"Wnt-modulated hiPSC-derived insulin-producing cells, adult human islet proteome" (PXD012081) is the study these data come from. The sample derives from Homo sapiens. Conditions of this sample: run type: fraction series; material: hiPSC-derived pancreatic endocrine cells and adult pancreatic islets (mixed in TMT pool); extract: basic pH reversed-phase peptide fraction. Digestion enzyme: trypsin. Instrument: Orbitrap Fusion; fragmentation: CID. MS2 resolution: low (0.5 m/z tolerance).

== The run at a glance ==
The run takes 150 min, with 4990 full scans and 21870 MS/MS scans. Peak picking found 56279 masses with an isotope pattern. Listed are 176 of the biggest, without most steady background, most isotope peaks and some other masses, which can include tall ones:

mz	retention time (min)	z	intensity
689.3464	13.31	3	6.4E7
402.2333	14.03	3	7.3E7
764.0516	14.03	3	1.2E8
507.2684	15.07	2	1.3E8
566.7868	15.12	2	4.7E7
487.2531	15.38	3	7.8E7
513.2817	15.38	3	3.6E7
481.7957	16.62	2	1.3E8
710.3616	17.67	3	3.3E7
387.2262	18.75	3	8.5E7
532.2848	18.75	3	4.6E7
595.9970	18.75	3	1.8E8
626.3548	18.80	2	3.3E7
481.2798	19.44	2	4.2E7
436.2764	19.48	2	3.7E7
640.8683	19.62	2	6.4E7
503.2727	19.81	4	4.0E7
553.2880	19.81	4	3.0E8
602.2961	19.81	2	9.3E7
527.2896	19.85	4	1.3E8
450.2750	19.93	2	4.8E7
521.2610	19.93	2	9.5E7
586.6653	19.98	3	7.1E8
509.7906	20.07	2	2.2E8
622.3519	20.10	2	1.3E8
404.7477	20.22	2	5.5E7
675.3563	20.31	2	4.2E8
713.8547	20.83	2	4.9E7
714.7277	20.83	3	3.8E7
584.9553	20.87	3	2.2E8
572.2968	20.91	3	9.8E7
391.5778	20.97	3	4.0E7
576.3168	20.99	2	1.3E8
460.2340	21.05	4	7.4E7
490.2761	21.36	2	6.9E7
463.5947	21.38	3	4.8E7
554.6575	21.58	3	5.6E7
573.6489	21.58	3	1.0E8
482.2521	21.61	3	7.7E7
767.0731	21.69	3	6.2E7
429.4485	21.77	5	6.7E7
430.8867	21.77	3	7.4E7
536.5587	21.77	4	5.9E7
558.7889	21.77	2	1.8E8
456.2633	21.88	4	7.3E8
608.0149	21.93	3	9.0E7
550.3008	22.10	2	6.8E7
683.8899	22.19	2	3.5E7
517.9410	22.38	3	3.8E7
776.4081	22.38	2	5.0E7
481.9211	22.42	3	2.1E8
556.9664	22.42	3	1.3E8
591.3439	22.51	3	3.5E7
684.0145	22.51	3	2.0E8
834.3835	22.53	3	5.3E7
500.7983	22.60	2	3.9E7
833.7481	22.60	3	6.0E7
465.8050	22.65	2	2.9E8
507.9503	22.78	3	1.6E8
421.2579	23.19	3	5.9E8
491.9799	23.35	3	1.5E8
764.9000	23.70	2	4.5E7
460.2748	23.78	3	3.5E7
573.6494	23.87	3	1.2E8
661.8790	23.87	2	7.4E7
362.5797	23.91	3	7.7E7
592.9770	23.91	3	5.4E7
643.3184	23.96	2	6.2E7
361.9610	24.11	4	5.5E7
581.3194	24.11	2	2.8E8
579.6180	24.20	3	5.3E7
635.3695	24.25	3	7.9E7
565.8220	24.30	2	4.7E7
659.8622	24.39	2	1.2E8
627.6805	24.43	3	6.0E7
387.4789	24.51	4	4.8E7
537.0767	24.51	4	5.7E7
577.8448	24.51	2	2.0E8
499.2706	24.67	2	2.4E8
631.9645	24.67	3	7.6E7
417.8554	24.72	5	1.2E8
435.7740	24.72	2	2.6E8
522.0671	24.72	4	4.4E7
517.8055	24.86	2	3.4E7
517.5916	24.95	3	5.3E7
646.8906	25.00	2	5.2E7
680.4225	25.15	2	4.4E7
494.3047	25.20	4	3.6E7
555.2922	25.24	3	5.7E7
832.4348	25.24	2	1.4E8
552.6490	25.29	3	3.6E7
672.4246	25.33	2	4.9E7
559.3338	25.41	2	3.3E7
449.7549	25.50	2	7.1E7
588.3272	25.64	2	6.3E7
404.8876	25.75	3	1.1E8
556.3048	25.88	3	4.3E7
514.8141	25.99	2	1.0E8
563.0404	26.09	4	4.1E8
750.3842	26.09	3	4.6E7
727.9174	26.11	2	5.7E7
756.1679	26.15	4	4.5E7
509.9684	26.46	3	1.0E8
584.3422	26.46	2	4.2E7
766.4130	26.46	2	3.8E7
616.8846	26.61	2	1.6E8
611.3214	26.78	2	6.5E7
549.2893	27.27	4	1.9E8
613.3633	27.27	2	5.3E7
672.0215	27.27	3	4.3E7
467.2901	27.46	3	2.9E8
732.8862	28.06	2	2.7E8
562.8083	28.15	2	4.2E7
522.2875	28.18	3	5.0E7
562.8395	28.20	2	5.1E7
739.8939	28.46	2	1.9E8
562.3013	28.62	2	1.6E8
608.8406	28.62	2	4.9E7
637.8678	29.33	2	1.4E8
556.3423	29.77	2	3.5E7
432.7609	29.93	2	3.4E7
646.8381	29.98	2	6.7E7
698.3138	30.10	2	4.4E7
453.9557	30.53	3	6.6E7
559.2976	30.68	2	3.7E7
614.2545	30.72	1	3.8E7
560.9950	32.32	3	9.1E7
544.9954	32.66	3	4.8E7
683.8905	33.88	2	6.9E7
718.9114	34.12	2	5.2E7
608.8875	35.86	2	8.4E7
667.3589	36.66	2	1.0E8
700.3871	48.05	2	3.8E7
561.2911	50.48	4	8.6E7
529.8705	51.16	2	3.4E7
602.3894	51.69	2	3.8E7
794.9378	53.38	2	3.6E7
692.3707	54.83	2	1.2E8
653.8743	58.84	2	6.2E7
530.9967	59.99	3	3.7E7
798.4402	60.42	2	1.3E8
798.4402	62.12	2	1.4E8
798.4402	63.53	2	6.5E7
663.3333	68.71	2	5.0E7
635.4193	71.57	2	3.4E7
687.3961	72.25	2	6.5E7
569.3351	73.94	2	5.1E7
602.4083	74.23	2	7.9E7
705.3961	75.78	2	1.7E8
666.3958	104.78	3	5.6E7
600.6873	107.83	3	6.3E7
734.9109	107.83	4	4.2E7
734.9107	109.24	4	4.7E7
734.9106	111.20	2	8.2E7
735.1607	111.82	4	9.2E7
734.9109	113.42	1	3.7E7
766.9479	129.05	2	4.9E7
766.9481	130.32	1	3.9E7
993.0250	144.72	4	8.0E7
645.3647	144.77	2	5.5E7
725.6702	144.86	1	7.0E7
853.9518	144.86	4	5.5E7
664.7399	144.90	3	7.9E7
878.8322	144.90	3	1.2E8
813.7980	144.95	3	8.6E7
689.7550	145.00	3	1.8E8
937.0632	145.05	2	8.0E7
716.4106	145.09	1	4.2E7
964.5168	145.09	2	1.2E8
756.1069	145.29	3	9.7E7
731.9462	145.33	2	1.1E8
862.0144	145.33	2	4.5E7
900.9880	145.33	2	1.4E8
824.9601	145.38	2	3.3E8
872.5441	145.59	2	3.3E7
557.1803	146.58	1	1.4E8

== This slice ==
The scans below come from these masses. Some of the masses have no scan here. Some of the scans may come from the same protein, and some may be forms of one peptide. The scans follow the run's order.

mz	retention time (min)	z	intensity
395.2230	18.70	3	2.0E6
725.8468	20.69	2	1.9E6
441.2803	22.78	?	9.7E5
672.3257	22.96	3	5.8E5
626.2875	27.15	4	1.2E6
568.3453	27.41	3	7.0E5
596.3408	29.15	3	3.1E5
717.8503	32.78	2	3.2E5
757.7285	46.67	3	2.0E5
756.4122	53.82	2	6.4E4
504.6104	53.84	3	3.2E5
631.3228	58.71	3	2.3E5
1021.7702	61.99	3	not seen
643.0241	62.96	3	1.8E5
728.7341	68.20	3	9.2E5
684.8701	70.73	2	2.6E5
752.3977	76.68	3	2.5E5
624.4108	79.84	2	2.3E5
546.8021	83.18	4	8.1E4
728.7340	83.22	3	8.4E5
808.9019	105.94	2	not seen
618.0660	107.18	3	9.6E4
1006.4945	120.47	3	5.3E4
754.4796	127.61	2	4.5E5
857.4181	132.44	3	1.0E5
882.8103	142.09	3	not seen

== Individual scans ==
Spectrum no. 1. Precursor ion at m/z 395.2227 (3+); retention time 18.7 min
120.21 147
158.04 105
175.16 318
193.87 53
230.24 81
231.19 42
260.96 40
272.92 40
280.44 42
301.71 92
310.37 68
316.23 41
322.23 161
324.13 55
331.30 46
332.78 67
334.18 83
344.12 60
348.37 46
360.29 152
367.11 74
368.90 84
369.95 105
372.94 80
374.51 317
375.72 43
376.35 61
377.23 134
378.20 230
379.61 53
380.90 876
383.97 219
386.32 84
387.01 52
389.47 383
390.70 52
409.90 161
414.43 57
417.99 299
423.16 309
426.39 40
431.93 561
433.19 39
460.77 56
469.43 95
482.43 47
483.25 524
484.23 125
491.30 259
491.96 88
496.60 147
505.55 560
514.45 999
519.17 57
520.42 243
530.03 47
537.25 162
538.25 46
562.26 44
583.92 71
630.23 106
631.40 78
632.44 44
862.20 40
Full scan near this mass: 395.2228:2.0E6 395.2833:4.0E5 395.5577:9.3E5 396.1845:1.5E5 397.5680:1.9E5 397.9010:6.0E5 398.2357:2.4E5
Suggested sequence: (+229.16)-RGGFNTFR
ID confidence: 99%
Protein: Probable ATP-dependent RNA helicase DDX5 (DDX5, P17844)
Peak assignments: 431.93 is b6++ | 505.55 is b7++ | 483.25 is b3-NH3+ | 389.47 is p-H2O+++ | 175.16 is y1+ | 423.16 is y3+ | 537.25 is y4+ | 322.23 is y2+ | 120.21 is immonium F | 484.23 is b3-NH3+ iso1 | 158.04 is y1-NH3+ | 386.32 is b1+ | 324.13 is b4++ | 538.25 is y4+ iso1

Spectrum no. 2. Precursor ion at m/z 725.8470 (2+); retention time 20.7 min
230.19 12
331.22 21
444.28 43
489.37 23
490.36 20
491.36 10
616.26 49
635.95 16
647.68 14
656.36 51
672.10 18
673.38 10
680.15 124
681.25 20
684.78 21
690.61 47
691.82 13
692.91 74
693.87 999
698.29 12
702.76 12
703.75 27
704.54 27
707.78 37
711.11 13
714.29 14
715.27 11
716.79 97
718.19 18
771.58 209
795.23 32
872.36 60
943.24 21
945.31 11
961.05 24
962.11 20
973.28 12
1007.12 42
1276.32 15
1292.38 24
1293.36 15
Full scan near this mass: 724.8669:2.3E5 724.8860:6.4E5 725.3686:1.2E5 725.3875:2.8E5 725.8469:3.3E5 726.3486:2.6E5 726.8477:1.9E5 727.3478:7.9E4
Suggested sequence: (+229.16)-TIPDDTPM(+15.99)C(+57.02)R
ID confidence: 99%
Protein: Rapamycin-insensitive companion of mTOR (RICTOR, Q6R327)
Peak assignments: 771.58 is b5+ | 680.15 is y5+ | 716.79 is p-H2O++ | 872.36 is b6+ | 656.36 is b4+ | 444.28 is b2+ | 795.23 is y6+ | 331.22 is b1+ | 681.25 is y5+ iso1

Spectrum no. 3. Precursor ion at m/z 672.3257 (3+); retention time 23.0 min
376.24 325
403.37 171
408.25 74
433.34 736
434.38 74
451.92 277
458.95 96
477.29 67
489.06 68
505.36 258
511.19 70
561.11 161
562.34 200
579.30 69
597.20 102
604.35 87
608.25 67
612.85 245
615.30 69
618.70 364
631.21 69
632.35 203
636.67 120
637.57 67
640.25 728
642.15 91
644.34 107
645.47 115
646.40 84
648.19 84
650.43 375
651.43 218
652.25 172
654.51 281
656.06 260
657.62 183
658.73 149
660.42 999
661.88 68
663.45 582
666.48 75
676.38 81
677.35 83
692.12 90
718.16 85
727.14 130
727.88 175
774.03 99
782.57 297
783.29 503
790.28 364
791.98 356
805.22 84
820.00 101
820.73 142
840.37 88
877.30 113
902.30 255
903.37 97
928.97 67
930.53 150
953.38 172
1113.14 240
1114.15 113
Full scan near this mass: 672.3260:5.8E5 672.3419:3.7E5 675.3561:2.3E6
Suggested sequence: (+229.16)-TTEN(+0.98)NYC(+57.02)PHYEK(+229.16)
ID confidence: 55%
Not ruled out: (+229.16)-TTENN(+0.98)YC(+57.02)PHYEK(+229.16) [30%]
Protein: Ephrin-B1 (EFNB1, P98172)
Peak assignments (top candidate): 790.28 is b5+ | 791.98 is y10++ | 376.24 is y1+ | 451.92 is y5++ | 505.36 is y2+ | 902.30 is y5+ | 562.34 is y11+++ | 727.88 is y9++ | 953.38 is b6+ | 403.37 is y4++ or y7-H2O+++ | 561.11 is b3+ | 820.73 is b11++ | 903.37 is y5+ iso1 | 805.22 is y4+ | 676.38 is b4+ | 666.48 is p-H2O+++ | 477.29 is b6++

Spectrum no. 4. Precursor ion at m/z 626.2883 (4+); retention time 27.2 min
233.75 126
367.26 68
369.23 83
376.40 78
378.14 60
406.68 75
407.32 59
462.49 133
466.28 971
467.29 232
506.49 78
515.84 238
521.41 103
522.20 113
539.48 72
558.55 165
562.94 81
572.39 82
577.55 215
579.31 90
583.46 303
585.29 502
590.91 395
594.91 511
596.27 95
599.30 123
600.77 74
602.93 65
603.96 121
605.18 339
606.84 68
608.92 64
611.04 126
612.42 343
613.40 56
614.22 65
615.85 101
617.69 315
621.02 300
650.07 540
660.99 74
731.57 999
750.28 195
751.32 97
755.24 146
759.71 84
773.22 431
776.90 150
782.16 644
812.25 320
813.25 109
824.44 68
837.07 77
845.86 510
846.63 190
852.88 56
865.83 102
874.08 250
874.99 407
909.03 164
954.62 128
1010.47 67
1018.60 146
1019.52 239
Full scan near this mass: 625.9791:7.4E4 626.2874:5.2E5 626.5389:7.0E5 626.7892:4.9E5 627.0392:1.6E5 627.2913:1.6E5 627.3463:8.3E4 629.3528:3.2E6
Suggested sequence: (+229.16)-YIDEYRNDYTQGC(+57.02)EPGHR
ID confidence: 99%
Protein: Dual specificity protein kinase CLK1 (CLK1, P49759)
Peak assignments: 731.57 is b9++ | 466.28 is y4+ | 782.16 is b10++ | 650.07 is b8++ | 594.91 is y5+ | 845.86 is b11++ | 812.25 is y7+ | 467.29 is y4+ iso1 | 750.28 is b4+ | 776.90 is b17+++ | 755.24 is y6+ | 954.62 is b13++ | 233.75 is y4++ | 813.25 is y7+ iso1 | 521.41 is y9++ | 751.32 is b4+ iso1 | 369.23 is y3+ | 406.68 is y7++ | 602.93 is y10++ | 378.14 is y6++

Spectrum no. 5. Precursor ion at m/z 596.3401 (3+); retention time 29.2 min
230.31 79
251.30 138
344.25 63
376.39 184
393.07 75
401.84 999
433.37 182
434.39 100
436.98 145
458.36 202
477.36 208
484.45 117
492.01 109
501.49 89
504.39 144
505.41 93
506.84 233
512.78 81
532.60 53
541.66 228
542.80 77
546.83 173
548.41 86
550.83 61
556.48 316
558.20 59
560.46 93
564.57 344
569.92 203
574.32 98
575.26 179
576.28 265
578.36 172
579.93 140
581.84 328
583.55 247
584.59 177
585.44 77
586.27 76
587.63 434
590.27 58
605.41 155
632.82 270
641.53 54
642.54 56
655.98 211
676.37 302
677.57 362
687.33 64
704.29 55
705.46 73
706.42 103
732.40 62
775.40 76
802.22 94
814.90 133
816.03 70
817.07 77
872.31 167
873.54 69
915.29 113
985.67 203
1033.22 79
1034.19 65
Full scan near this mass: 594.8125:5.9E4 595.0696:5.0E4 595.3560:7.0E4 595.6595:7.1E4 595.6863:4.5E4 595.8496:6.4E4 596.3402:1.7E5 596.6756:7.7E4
Suggested sequence: (+229.16)-RN(+0.98)GEDIPVAQTK(+229.16)
ID confidence: 98%
Protein: Receptor-type tyrosine-protein phosphatase kappa (PTPRK, Q15262)
Peak assignments: 401.84 is b5++ | 556.48 is b8++ | 676.37 is y4+ | 506.84 is b7++ | 655.98 is b10++ | 477.36 is y2+ | 985.67 is y7+ | 458.36 is b6++ | 376.39 is y1+ | 605.41 is y3+ | 436.98 is y6++ | 251.30 is b2++ | 706.42 is b11++ | 775.40 is y5+ | 687.33 is b4+ | 344.25 is b4++ | 550.83 is y8++ | 558.20 is b3+

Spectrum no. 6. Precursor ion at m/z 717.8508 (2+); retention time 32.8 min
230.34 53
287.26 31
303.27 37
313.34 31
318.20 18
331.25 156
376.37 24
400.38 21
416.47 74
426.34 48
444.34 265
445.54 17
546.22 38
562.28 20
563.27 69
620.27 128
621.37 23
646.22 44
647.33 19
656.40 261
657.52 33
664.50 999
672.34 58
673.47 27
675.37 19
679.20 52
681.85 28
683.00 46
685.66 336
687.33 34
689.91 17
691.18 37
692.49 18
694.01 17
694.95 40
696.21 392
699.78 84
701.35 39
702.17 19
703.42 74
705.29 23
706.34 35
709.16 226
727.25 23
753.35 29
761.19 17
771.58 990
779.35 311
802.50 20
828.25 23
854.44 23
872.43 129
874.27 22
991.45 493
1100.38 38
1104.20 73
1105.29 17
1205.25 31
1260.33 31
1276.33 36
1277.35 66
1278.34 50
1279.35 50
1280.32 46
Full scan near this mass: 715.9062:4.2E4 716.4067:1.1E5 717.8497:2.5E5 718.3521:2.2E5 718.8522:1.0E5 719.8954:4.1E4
Compared with scan 2, the neutral mass is about 15.99 Da lighter. Shared peaks include scan 2's b1+, b2+, b4+, b5+ and b6+. Shifted by that mass: that scan's y5+ to 664.50, y6+ to 779.35.
Suggested sequence: (+229.16)-TIPDDTPMC(+57.02)R
ID confidence: 99%
Protein: Rapamycin-insensitive companion of mTOR (RICTOR, Q6R327)
Peak assignments: 664.50 is y5+ | 771.58 is b5+ | 991.45 is y8+ | 779.35 is y6+ | 444.34 is b2+ | 656.40 is b4+ | 709.16 is p-H2O++ | 331.25 is b1+ | 872.43 is b6+ | 416.47 is a2+ | 563.27 is y4+ | 426.34 is b2-H2O+ | 646.22 is y5-H2O+ | 546.22 is y4-NH3+ | 303.27 is a1+ | 657.52 is b4+ iso1 | 753.35 is b5-H2O+ | 854.44 is b6-H2O+

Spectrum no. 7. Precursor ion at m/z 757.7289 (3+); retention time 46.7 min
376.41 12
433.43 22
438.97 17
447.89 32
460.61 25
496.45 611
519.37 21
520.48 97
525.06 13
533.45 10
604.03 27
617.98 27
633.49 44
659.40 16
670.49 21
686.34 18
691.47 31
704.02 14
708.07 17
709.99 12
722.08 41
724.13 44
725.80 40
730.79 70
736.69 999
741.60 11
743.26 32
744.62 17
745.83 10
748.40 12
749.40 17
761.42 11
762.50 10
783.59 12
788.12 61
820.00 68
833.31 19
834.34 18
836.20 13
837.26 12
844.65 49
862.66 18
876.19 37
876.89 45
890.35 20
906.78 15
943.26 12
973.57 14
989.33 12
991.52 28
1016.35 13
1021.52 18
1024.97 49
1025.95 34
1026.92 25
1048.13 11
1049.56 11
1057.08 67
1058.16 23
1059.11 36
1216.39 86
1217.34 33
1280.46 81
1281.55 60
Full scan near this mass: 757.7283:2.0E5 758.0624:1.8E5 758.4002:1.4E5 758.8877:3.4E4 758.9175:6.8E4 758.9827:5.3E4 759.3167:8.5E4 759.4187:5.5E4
Suggested sequence: (+229.16)-C(+57.02)EK(+229.16)N(+0.98)GWM(+15.99)EQISGK(+229.16)
ID confidence: 98%
Protein: Heterochromatin protein 1-binding protein 3 (HP1BP3, Q5SSJ5)
Peak assignments: 496.45 is b4++ | 520.48 is y3+ | 1280.46 is y9+ | 820.00 is b9++ | 1281.55 is y9+ iso1 | 633.49 is y4+ | 691.47 is b7++ | 991.52 is b4+ | 617.98 is b6++ | 433.43 is y2+

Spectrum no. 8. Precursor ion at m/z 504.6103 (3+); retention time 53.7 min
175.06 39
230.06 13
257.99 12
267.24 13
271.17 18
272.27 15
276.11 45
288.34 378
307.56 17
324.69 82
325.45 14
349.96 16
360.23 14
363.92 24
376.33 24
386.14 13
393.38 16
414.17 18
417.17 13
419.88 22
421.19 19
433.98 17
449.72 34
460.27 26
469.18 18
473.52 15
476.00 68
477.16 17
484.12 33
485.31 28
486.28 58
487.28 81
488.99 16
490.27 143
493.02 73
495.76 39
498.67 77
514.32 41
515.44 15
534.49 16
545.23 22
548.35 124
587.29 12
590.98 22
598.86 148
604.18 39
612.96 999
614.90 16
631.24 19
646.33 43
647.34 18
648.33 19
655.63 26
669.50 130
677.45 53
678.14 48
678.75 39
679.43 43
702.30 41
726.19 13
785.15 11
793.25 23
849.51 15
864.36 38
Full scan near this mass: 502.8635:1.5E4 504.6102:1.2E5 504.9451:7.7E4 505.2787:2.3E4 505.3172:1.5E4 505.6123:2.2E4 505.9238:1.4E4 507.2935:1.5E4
Suggested sequence: (+229.16)-FRDAFTQELR
ID confidence: 99%
Protein: Protein NCBP2AS2 (NCBP2AS2, Q69YL0)
Peak assignments: 612.96 is b8++ | 288.34 is y2+ | 490.27 is y8++ | 669.50 is b9++ | 548.35 is b7++ | 324.69 is b3++ | 646.33 is y5+ | 702.30 is b4-NH3+ | 175.06 is y1+ | 864.36 is y7+ | 793.25 is y6+ | 545.23 is y4+ | 647.34 is y5+ iso1

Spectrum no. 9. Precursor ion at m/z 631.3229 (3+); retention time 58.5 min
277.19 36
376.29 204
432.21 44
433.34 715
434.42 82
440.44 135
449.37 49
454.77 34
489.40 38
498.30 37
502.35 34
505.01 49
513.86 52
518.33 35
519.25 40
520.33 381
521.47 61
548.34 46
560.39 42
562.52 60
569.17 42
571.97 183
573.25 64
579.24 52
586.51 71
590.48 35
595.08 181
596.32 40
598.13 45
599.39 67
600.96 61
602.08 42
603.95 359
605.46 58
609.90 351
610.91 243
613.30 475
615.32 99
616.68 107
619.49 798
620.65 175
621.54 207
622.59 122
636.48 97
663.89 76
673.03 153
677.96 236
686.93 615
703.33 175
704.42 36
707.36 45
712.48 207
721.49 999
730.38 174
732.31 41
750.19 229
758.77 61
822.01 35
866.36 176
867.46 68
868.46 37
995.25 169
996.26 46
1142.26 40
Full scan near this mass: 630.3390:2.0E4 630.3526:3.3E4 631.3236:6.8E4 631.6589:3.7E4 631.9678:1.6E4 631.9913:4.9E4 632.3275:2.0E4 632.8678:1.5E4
Suggested sequence: (+229.16)-LQTMYEM(+15.99)ETSGK(+229.16)
ID confidence: 99%
Protein: Mitochondrial ornithine transporter 1 (SLC25A15, Q9Y619)
Peak assignments: 721.49 is b10-H2O++ | 433.34 is y2+ | 686.93 is b9++ | 520.33 is y3+ | 677.96 is b9-H2O++ | 621.54 is y4+ | 376.29 is y1+ | 571.97 is b7++ | 595.08 is y8++ | 866.36 is b5+ | 703.33 is b4+ | 730.38 is b10++ | 995.25 is b6+ | 440.44 is y6-H2O++ | 636.48 is b8++ | 434.42 is y2+ iso1 | 867.46 is b5+ iso1 | 521.47 is y3+ iso1 | 758.77 is b11++ | 513.86 is y7++ | 449.37 is y6++ | 996.26 is b6+ iso1 | 732.31 is y5-H2O+ | 498.30 is b6++ | 704.42 is b4+ iso1 | 502.35 is y3-H2O+

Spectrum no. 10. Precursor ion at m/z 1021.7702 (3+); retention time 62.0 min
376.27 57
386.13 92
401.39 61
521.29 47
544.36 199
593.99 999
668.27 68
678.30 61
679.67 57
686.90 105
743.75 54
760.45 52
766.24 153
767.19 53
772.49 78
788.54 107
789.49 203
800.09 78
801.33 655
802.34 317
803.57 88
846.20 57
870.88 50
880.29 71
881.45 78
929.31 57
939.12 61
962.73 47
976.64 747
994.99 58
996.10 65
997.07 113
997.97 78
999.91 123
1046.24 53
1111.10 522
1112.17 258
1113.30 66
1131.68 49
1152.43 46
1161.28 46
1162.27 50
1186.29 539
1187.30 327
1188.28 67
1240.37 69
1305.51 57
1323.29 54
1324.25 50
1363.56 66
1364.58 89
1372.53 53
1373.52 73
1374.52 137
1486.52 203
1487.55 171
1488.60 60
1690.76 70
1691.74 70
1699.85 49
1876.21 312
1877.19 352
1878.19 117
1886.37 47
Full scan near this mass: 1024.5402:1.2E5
Suggested sequence: not identified

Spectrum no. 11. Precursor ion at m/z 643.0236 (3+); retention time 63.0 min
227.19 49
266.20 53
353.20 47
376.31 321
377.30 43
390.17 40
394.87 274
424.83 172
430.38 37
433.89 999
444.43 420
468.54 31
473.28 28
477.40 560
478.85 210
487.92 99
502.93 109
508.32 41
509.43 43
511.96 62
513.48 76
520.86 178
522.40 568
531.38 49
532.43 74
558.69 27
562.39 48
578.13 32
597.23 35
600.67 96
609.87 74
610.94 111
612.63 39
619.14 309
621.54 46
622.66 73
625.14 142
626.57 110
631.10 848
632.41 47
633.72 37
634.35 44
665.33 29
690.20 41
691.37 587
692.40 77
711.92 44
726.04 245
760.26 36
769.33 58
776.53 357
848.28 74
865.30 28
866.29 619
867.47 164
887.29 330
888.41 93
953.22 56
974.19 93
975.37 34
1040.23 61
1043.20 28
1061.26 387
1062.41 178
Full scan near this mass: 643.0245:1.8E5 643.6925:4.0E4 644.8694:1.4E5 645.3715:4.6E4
Suggested sequence: (+229.16)-VYAGAPVSSPEYTK(+229.16)
ID confidence: 99%
Protein: Ubiquitin-conjugating enzyme E2 K (UBE2K, P61086)
Peak assignments: 433.89 is y5++ | 866.29 is y5+ | 691.37 is b5+ | 522.40 is b9-H2O++ | 477.40 is y2+ or y6++ | 444.43 is b7++ | 1061.26 is b9+ | 776.53 is b13++ | 887.29 is b7+ | 376.31 is y1+ | 619.14 is y9++ | 394.87 is b6++ | 726.04 is b12++ | 478.85 is b8-H2O++ | 520.86 is y7++ | 1062.41 is b9+ iso1 | 867.47 is y5+ iso1 | 487.92 is b8++ | 888.41 is b7+ iso1 | 692.40 is b5+ iso1 | 848.28 is y5-H2O+ | 769.33 is y4+ | 531.38 is b9++ | 377.30 is y1+ iso1

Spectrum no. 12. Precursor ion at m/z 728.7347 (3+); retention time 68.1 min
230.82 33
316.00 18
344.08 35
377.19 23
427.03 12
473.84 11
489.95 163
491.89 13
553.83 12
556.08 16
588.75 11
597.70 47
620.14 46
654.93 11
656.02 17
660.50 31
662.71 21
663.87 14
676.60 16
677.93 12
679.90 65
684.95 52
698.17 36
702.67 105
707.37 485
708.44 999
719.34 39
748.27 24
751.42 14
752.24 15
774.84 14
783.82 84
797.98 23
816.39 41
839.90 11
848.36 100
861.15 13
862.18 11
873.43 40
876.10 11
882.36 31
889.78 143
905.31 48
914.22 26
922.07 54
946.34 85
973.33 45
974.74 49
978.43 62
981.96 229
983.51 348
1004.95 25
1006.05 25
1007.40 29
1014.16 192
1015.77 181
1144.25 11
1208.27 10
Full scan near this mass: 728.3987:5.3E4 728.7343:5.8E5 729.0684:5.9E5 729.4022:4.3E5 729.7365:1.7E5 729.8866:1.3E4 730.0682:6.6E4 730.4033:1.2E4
Suggested sequence: (+229.16)-LM(+15.99)EEIMSEK(+229.16)ENK(+229.16)
ID confidence: 90%
Protein: Probable ATP-dependent RNA helicase DDX5 (DDX5, P17844)
Peak assignments: 848.36 is y10++ or b10++ | 783.82 is y9++ or b9++ | 748.27 is b4+ | 662.71 is y7++

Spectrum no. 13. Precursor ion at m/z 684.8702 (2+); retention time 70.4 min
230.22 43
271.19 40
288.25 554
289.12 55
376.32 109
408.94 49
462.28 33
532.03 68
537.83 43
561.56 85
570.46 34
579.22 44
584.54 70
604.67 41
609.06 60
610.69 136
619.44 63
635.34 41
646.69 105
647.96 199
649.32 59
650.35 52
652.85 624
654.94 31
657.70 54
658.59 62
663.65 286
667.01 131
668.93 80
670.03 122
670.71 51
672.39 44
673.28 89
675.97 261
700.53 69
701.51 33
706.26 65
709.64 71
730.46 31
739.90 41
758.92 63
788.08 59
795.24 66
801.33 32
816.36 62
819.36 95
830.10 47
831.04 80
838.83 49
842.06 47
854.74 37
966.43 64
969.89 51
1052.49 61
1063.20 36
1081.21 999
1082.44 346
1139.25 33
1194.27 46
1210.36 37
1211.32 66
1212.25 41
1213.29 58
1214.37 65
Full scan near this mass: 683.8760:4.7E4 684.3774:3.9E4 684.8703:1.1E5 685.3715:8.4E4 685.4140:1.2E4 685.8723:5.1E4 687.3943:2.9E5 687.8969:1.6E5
Suggested sequence: (+229.16)-SSGASSIFDLR
ID confidence: 99%
Protein: Dedicator of cytokinesis protein 6 (DOCK6, Q96HP0)
Peak assignments: 1081.21 is b9+ | 288.25 is y2+ | 675.97 is p-H2O++ | 819.36 is b7+ | 706.26 is b6+ | 966.43 is b8+ | 619.44 is b5+ | 1052.49 is y10+ | 271.19 is y2-NH3+ | 801.33 is b7-H2O+

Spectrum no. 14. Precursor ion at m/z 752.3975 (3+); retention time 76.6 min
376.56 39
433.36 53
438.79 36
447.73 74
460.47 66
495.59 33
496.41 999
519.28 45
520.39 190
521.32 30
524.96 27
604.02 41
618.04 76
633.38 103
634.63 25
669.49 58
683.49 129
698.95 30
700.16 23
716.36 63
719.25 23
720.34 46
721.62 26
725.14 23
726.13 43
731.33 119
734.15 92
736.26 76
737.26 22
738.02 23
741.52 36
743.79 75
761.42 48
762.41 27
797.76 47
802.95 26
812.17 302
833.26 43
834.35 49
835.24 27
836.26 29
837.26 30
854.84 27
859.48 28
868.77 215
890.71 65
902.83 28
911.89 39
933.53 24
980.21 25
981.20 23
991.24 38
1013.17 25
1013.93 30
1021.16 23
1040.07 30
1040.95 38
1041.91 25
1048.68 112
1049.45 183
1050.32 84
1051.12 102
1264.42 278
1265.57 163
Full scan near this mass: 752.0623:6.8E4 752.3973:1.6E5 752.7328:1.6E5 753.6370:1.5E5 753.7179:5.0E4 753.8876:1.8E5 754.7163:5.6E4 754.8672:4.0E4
Relative to scan 7, this peptide measures about 15.99 Da lighter. The peaks in common include scan 7's b4++, b6++, y2+, y3+ and y4+. Moved by the same mass, divided by the ion's charge: scan 7's b7++ to 683.49, b9++ to 812.17, y9+ to 1264.42.
Suggested sequence: (+229.16)-C(+57.02)EK(+229.16)N(+0.98)GWMEQISGK(+229.16)
ID confidence: 98%
Protein: Heterochromatin protein 1-binding protein 3 (HP1BP3, Q5SSJ5)
Peak assignments: 496.41 is b4++ | 812.17 is b9++ | 1264.42 is y9+ | 868.77 is b10++ | 520.39 is y3+ | 1265.57 is y9+ iso1 | 683.49 is b7++ | 1048.68 is b5+ | 633.38 is y4+ | 618.04 is b6++ | 890.71 is y6+ | 433.36 is y2+ | 761.42 is y5+ | 519.28 is b2+ | 521.32 is y3+ iso1 | 762.41 is y5+ iso1 | 933.53 is y12++

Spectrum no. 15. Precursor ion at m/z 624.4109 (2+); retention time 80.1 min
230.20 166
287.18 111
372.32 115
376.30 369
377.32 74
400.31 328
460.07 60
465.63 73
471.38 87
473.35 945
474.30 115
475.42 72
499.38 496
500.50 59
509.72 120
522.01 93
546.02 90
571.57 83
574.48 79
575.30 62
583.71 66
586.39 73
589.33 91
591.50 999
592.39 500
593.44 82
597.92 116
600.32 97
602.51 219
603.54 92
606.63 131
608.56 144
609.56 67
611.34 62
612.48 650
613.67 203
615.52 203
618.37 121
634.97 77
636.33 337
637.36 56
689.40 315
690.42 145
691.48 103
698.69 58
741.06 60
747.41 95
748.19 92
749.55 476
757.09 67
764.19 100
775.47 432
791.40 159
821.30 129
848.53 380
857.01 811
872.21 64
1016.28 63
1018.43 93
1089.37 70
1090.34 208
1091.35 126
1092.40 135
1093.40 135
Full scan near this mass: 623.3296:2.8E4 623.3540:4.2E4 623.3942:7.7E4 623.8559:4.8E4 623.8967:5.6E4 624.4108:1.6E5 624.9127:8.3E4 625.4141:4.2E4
Suggested sequence: (+229.16)-GLVIYPK(+229.16)
ID confidence: 99%
Protein: Ephrin-B1 (EFNB1, P98172)
Peak assignments: 473.35 is y2+ | 612.48 is b4+ | 499.38 is b3+ | 749.55 is y4+ | 775.47 is b5+ | 848.53 is y5+ | 376.30 is y1+ | 636.33 is y3+ | 400.31 is b2+ | 615.52 is p-H2O++ | 613.67 is b4+ iso1 | 618.37 is y3-H2O+ | 372.32 is a2+ | 474.30 is y2+ iso1 | 287.18 is b1+ | 471.38 is a3+ | 377.32 is y1+ iso1 | 500.50 is b3+ iso1 | 637.36 is y3+ iso1

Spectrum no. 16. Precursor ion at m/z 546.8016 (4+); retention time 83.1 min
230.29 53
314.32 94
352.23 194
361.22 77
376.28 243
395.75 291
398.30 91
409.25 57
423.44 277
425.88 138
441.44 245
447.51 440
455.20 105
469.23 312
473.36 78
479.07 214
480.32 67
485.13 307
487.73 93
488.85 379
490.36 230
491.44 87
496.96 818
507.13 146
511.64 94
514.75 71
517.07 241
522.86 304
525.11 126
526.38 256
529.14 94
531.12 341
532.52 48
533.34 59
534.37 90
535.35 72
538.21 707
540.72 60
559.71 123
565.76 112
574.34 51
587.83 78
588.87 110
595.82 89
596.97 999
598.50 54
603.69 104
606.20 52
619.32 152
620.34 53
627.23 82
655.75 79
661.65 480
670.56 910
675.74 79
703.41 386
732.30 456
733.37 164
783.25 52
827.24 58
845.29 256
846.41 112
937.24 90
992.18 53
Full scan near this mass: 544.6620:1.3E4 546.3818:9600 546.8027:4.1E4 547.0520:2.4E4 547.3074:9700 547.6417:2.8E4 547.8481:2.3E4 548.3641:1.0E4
Suggested sequence: (+229.16)-LMEEIM(+15.99)SEK(+229.16)ENK(+229.16)
ID confidence: 99%
Protein: Probable ATP-dependent RNA helicase DDX5 (DDX5, P17844)
Peak assignments: 596.97 is y6++ | 670.56 is y7++ | 496.96 is b6++ | 732.30 is b4+ | 447.51 is y7+++ | 488.85 is y4++ | 485.13 is y8+++ | 845.29 is b5+ | 376.28 is y1+ | 490.36 is y2+ | 733.37 is b4+ iso1 | 619.32 is y3+ | 846.41 is b5+ iso1 | 487.73 is b6-H2O++ | 398.30 is y6+++ | 595.82 is b8-H2O++ | 491.44 is y2+ iso1 | 587.83 is y6-H2O++ | 620.34 is y3+ iso1

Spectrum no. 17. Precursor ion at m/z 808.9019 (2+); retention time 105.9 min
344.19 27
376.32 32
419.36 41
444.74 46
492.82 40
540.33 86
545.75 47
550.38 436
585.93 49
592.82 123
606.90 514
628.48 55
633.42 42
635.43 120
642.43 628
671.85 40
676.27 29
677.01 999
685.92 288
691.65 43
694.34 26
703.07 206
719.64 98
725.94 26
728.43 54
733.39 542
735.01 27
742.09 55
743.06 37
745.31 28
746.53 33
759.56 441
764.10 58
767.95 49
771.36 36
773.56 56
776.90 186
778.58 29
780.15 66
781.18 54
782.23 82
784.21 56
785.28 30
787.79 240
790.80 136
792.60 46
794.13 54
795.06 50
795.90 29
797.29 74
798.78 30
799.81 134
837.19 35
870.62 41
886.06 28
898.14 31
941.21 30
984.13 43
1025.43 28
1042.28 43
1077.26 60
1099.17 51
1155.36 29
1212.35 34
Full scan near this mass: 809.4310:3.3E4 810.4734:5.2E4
Suggested sequence: (+229.16)-NPVHC(+57.02)FDLASLD
ID confidence: 99%
Protein: Ribosomal RNA-processing protein 8 (RRP8, O43159)
Peak assignments: 677.01 is b4+ | 642.43 is b9++ | 733.39 is b11-H2O++ | 606.90 is b8++ | 550.38 is b7++ | 685.92 is b10++ | 799.81 is p-H2O++ | 540.33 is b3+ | 780.15 is y7+ | 1077.26 is y9+ | 837.19 is b5+ | 1212.35 is b8+ | 344.19 is b1+

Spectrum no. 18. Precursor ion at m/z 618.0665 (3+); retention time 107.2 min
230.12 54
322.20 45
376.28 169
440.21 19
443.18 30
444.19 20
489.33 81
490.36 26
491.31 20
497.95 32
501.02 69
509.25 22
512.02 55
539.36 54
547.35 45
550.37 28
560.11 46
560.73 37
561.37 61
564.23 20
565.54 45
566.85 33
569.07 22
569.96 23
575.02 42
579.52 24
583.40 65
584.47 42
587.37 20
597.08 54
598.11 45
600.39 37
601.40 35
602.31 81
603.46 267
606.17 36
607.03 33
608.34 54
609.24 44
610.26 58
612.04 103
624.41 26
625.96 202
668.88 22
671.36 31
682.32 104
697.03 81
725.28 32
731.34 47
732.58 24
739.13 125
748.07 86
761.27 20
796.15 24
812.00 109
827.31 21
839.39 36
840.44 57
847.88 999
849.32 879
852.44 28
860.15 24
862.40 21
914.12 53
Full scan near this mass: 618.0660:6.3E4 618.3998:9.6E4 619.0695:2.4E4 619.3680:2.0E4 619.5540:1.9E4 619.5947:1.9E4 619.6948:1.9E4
Suggested sequence: (+229.16)-QELPVRLANILK(+229.16)
ID confidence: 70%
Protein: [Pyruvate dehydrogenase (acetyl-transferring)] kinase isozyme 4, mitochondrial (PDK4, Q16654), if the peptide is right
Peak assignments: 625.96 is b9++ | 376.28 is y1+ | 739.13 is b11++ or y11-H2O++ | 682.32 is b10++ | 612.04 is p-H2O+++ | 748.07 is y11++ | 489.33 is y2+ | 602.31 is y3+ | 600.39 is b3+ | 490.36 is y2+ iso1

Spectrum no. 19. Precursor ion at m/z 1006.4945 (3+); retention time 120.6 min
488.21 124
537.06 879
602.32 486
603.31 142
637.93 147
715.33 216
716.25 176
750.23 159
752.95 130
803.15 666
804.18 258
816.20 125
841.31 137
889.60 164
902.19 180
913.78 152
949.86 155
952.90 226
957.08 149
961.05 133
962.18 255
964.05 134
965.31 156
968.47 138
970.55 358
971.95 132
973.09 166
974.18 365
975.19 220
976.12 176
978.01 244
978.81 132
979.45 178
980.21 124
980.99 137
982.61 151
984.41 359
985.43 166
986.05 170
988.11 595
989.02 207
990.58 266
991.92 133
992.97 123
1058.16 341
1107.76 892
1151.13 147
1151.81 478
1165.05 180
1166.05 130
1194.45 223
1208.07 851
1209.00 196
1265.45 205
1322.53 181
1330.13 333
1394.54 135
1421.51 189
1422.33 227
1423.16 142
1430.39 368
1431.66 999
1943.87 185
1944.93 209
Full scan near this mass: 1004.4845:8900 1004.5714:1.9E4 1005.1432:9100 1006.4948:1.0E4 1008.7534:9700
Suggested sequence: (+229.16)-EEAEDVSSYLC(+57.02)TESDK(+229.16)IPMAQR as its M+1 isotope
ID confidence: 99%
Protein: C-Jun-amino-terminal kinase-interacting protein 3 (MAPK8IP3, Q9UPT6)
Peak assignments: 1107.76 is y17++ | 537.06 is y7++ | 1208.07 is b17++ | 803.15 is b5+ | 602.32 is y5+ | 1151.81 is b16++ | 1058.16 is y16++ | 804.18 is b5+ iso1 | 962.18 is y14-H2O++ | 715.33 is y6+ | 1265.45 is y20++ | 1421.51 is b21++ | 1322.53 is b19++ | 1165.05 is y18++ | 902.19 is b6+ | 973.09 is b15++ | 889.60 is y13++ | 637.93 is y9++ | 603.31 is y5+ iso1 | 964.05 is b15-H2O++ | 752.95 is y11++ | 488.21 is b2+

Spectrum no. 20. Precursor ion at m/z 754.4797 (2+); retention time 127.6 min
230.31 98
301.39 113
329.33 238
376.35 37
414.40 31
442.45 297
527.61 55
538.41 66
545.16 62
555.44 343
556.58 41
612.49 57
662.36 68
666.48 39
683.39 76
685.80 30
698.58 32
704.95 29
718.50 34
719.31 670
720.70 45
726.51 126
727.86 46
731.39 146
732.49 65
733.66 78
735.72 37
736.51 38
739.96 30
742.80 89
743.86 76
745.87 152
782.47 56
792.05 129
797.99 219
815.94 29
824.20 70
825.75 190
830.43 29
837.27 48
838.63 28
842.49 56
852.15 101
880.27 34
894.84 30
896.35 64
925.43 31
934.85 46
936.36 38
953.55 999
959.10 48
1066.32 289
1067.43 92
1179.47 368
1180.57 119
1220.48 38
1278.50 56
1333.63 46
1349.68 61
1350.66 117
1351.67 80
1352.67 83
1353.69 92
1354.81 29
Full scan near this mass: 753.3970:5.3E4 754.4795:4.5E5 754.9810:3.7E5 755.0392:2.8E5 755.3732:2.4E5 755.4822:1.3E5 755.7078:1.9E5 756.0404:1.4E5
Suggested sequence: (+229.16)-VLIGNVQPGILR
ID confidence: 99%
Protein: Centrosome-associated protein 350 (CEP350, Q5VT06)
Peak assignments: 953.55 is y9+ | 1179.47 is y11+ | 555.44 is y5+ or b3+ | 442.45 is b2+ | 329.33 is b1+ | 825.75 is b6+ | 726.51 is b5+ | 1180.57 is y11+ iso1 | 301.39 is a1+ | 683.39 is y6+ | 612.49 is b4+ | 782.47 is y7+ | 527.61 is a3+ | 666.48 is y6-NH3+ | 698.58 is a5+ | 414.40 is a2+

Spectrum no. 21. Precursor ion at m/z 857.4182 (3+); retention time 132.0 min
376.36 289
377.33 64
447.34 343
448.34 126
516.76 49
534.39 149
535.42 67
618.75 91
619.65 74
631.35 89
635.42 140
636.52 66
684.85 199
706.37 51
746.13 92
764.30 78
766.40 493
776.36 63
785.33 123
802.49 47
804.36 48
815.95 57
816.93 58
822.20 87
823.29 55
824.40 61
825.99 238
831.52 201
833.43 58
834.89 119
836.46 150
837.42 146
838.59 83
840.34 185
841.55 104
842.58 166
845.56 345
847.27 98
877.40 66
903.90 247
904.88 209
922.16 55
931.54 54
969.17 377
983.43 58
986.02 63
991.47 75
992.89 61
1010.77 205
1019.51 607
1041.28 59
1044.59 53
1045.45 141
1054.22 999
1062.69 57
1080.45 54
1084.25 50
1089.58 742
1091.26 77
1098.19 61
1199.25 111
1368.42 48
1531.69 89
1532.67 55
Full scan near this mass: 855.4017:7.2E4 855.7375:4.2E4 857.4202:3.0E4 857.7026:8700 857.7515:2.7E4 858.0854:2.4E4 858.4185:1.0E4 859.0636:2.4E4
Suggested sequence: (+229.16)-AEEFSEAQDMYYLETSAK(+229.16)
ID confidence: 90%
Protein: Ras-related protein Rab-30 (RAB30, Q15771)
Peak assignments: 447.34 is y2+ | 376.36 is y1+ | 903.90 is b13++ | 534.39 is y3+ | 635.42 is y4+ | 448.34 is y2+ iso1 | 847.27 is b12++ | 618.75 is b9++ | 764.30 is y5+ | 535.42 is y3+ iso1 | 636.52 is y4+ iso1 | 877.40 is y6+ | 377.33 is y1+ iso1 | 1098.19 is b17++ | 815.95 is y12-H2O++ | 706.37 is b4+

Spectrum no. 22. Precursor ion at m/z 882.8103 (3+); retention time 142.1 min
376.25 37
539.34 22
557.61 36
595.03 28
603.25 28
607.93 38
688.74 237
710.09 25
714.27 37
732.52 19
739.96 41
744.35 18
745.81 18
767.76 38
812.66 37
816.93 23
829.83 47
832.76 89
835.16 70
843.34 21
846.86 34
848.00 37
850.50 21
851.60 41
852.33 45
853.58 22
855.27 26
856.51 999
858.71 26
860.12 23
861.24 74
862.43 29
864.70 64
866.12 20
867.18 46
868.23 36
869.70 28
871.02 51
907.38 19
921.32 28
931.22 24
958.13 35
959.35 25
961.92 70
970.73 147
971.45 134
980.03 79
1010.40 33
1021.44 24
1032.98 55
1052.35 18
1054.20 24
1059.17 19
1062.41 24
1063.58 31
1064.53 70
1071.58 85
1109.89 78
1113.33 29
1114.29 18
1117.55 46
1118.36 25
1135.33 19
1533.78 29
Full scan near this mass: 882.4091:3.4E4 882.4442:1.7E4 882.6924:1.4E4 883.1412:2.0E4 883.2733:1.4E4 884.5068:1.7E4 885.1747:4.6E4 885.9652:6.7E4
Suggested sequence: no reliable match

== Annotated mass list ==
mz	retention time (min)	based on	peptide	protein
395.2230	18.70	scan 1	(+229.16)-RGGFNTFR	DDX5
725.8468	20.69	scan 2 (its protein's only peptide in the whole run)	(+229.16)-TIPDDTPM(+15.99)C(+57.02)R	RICTOR (rests on one peptide)
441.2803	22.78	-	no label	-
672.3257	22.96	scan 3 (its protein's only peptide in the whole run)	(+229.16)-TTEN(+0.98)NYC(+57.02)PHYEK(+229.16) (site uncertain)	EFNB1 (rests on one peptide)
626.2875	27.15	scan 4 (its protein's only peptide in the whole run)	(+229.16)-YIDEYRNDYTQGC(+57.02)EPGHR	CLK1 (rests on one peptide)
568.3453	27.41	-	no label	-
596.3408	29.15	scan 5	(+229.16)-RN(+0.98)GEDIPVAQTK(+229.16)	PTPRK
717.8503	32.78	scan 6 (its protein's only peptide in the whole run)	(+229.16)-TIPDDTPMC(+57.02)R	RICTOR (rests on one peptide)
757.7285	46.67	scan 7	(+229.16)-C(+57.02)EK(+229.16)N(+0.98)GWM(+15.99)EQISGK(+229.16)	HP1BP3
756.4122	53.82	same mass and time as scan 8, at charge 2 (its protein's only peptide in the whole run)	(+229.16)-FRDAFTQELR	NCBP2AS2 (rests on one peptide)
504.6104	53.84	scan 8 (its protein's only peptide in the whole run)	(+229.16)-FRDAFTQELR	NCBP2AS2 (rests on one peptide)
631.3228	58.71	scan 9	(+229.16)-LQTMYEM(+15.99)ETSGK(+229.16)	SLC25A15
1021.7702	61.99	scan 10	no label	-
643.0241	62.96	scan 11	(+229.16)-VYAGAPVSSPEYTK(+229.16)	UBE2K
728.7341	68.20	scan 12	(+229.16)-LM(+15.99)EEIMSEK(+229.16)ENK(+229.16)	DDX5
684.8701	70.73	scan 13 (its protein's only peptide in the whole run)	(+229.16)-SSGASSIFDLR	DOCK6 (rests on one peptide)
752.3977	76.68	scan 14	(+229.16)-C(+57.02)EK(+229.16)N(+0.98)GWMEQISGK(+229.16)	HP1BP3
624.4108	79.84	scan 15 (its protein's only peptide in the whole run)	(+229.16)-GLVIYPK(+229.16)	EFNB1 (rests on one peptide)
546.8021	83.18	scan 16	(+229.16)-LMEEIM(+15.99)SEK(+229.16)ENK(+229.16)	DDX5
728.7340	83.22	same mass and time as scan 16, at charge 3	(+229.16)-LMEEIM(+15.99)SEK(+229.16)ENK(+229.16)	DDX5
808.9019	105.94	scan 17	(+229.16)-NPVHC(+57.02)FDLASLD	RRP8
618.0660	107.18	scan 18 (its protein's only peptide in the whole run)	(+229.16)-QELPVRLANILK(+229.16) (uncertain)	PDK4, if the peptide is right (rests on one peptide)
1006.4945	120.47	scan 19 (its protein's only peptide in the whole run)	(+229.16)-EEAEDVSSYLC(+57.02)TESDK(+229.16)IPMAQR as its M+1 isotope	MAPK8IP3 (rests on one peptide)
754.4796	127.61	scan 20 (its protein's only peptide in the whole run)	(+229.16)-VLIGNVQPGILR	CEP350 (rests on one peptide)
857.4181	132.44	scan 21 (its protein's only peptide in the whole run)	(+229.16)-AEEFSEAQDMYYLETSAK(+229.16)	RAB30 (rests on one peptide)
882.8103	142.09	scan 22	no label	-

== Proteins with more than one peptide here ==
- Scans 1, 12 and 16: 2 peptides of Probable ATP-dependent RNA helicase DDX5 (DDX5, P17844). These scans cover residues 332-343 and 502-509 of its 614 residues.
- Scans 3 and 15: 2 peptides of Ephrin-B1 (EFNB1, P98172). These scans cover residues 49-55 and 308-319 of its 346 residues.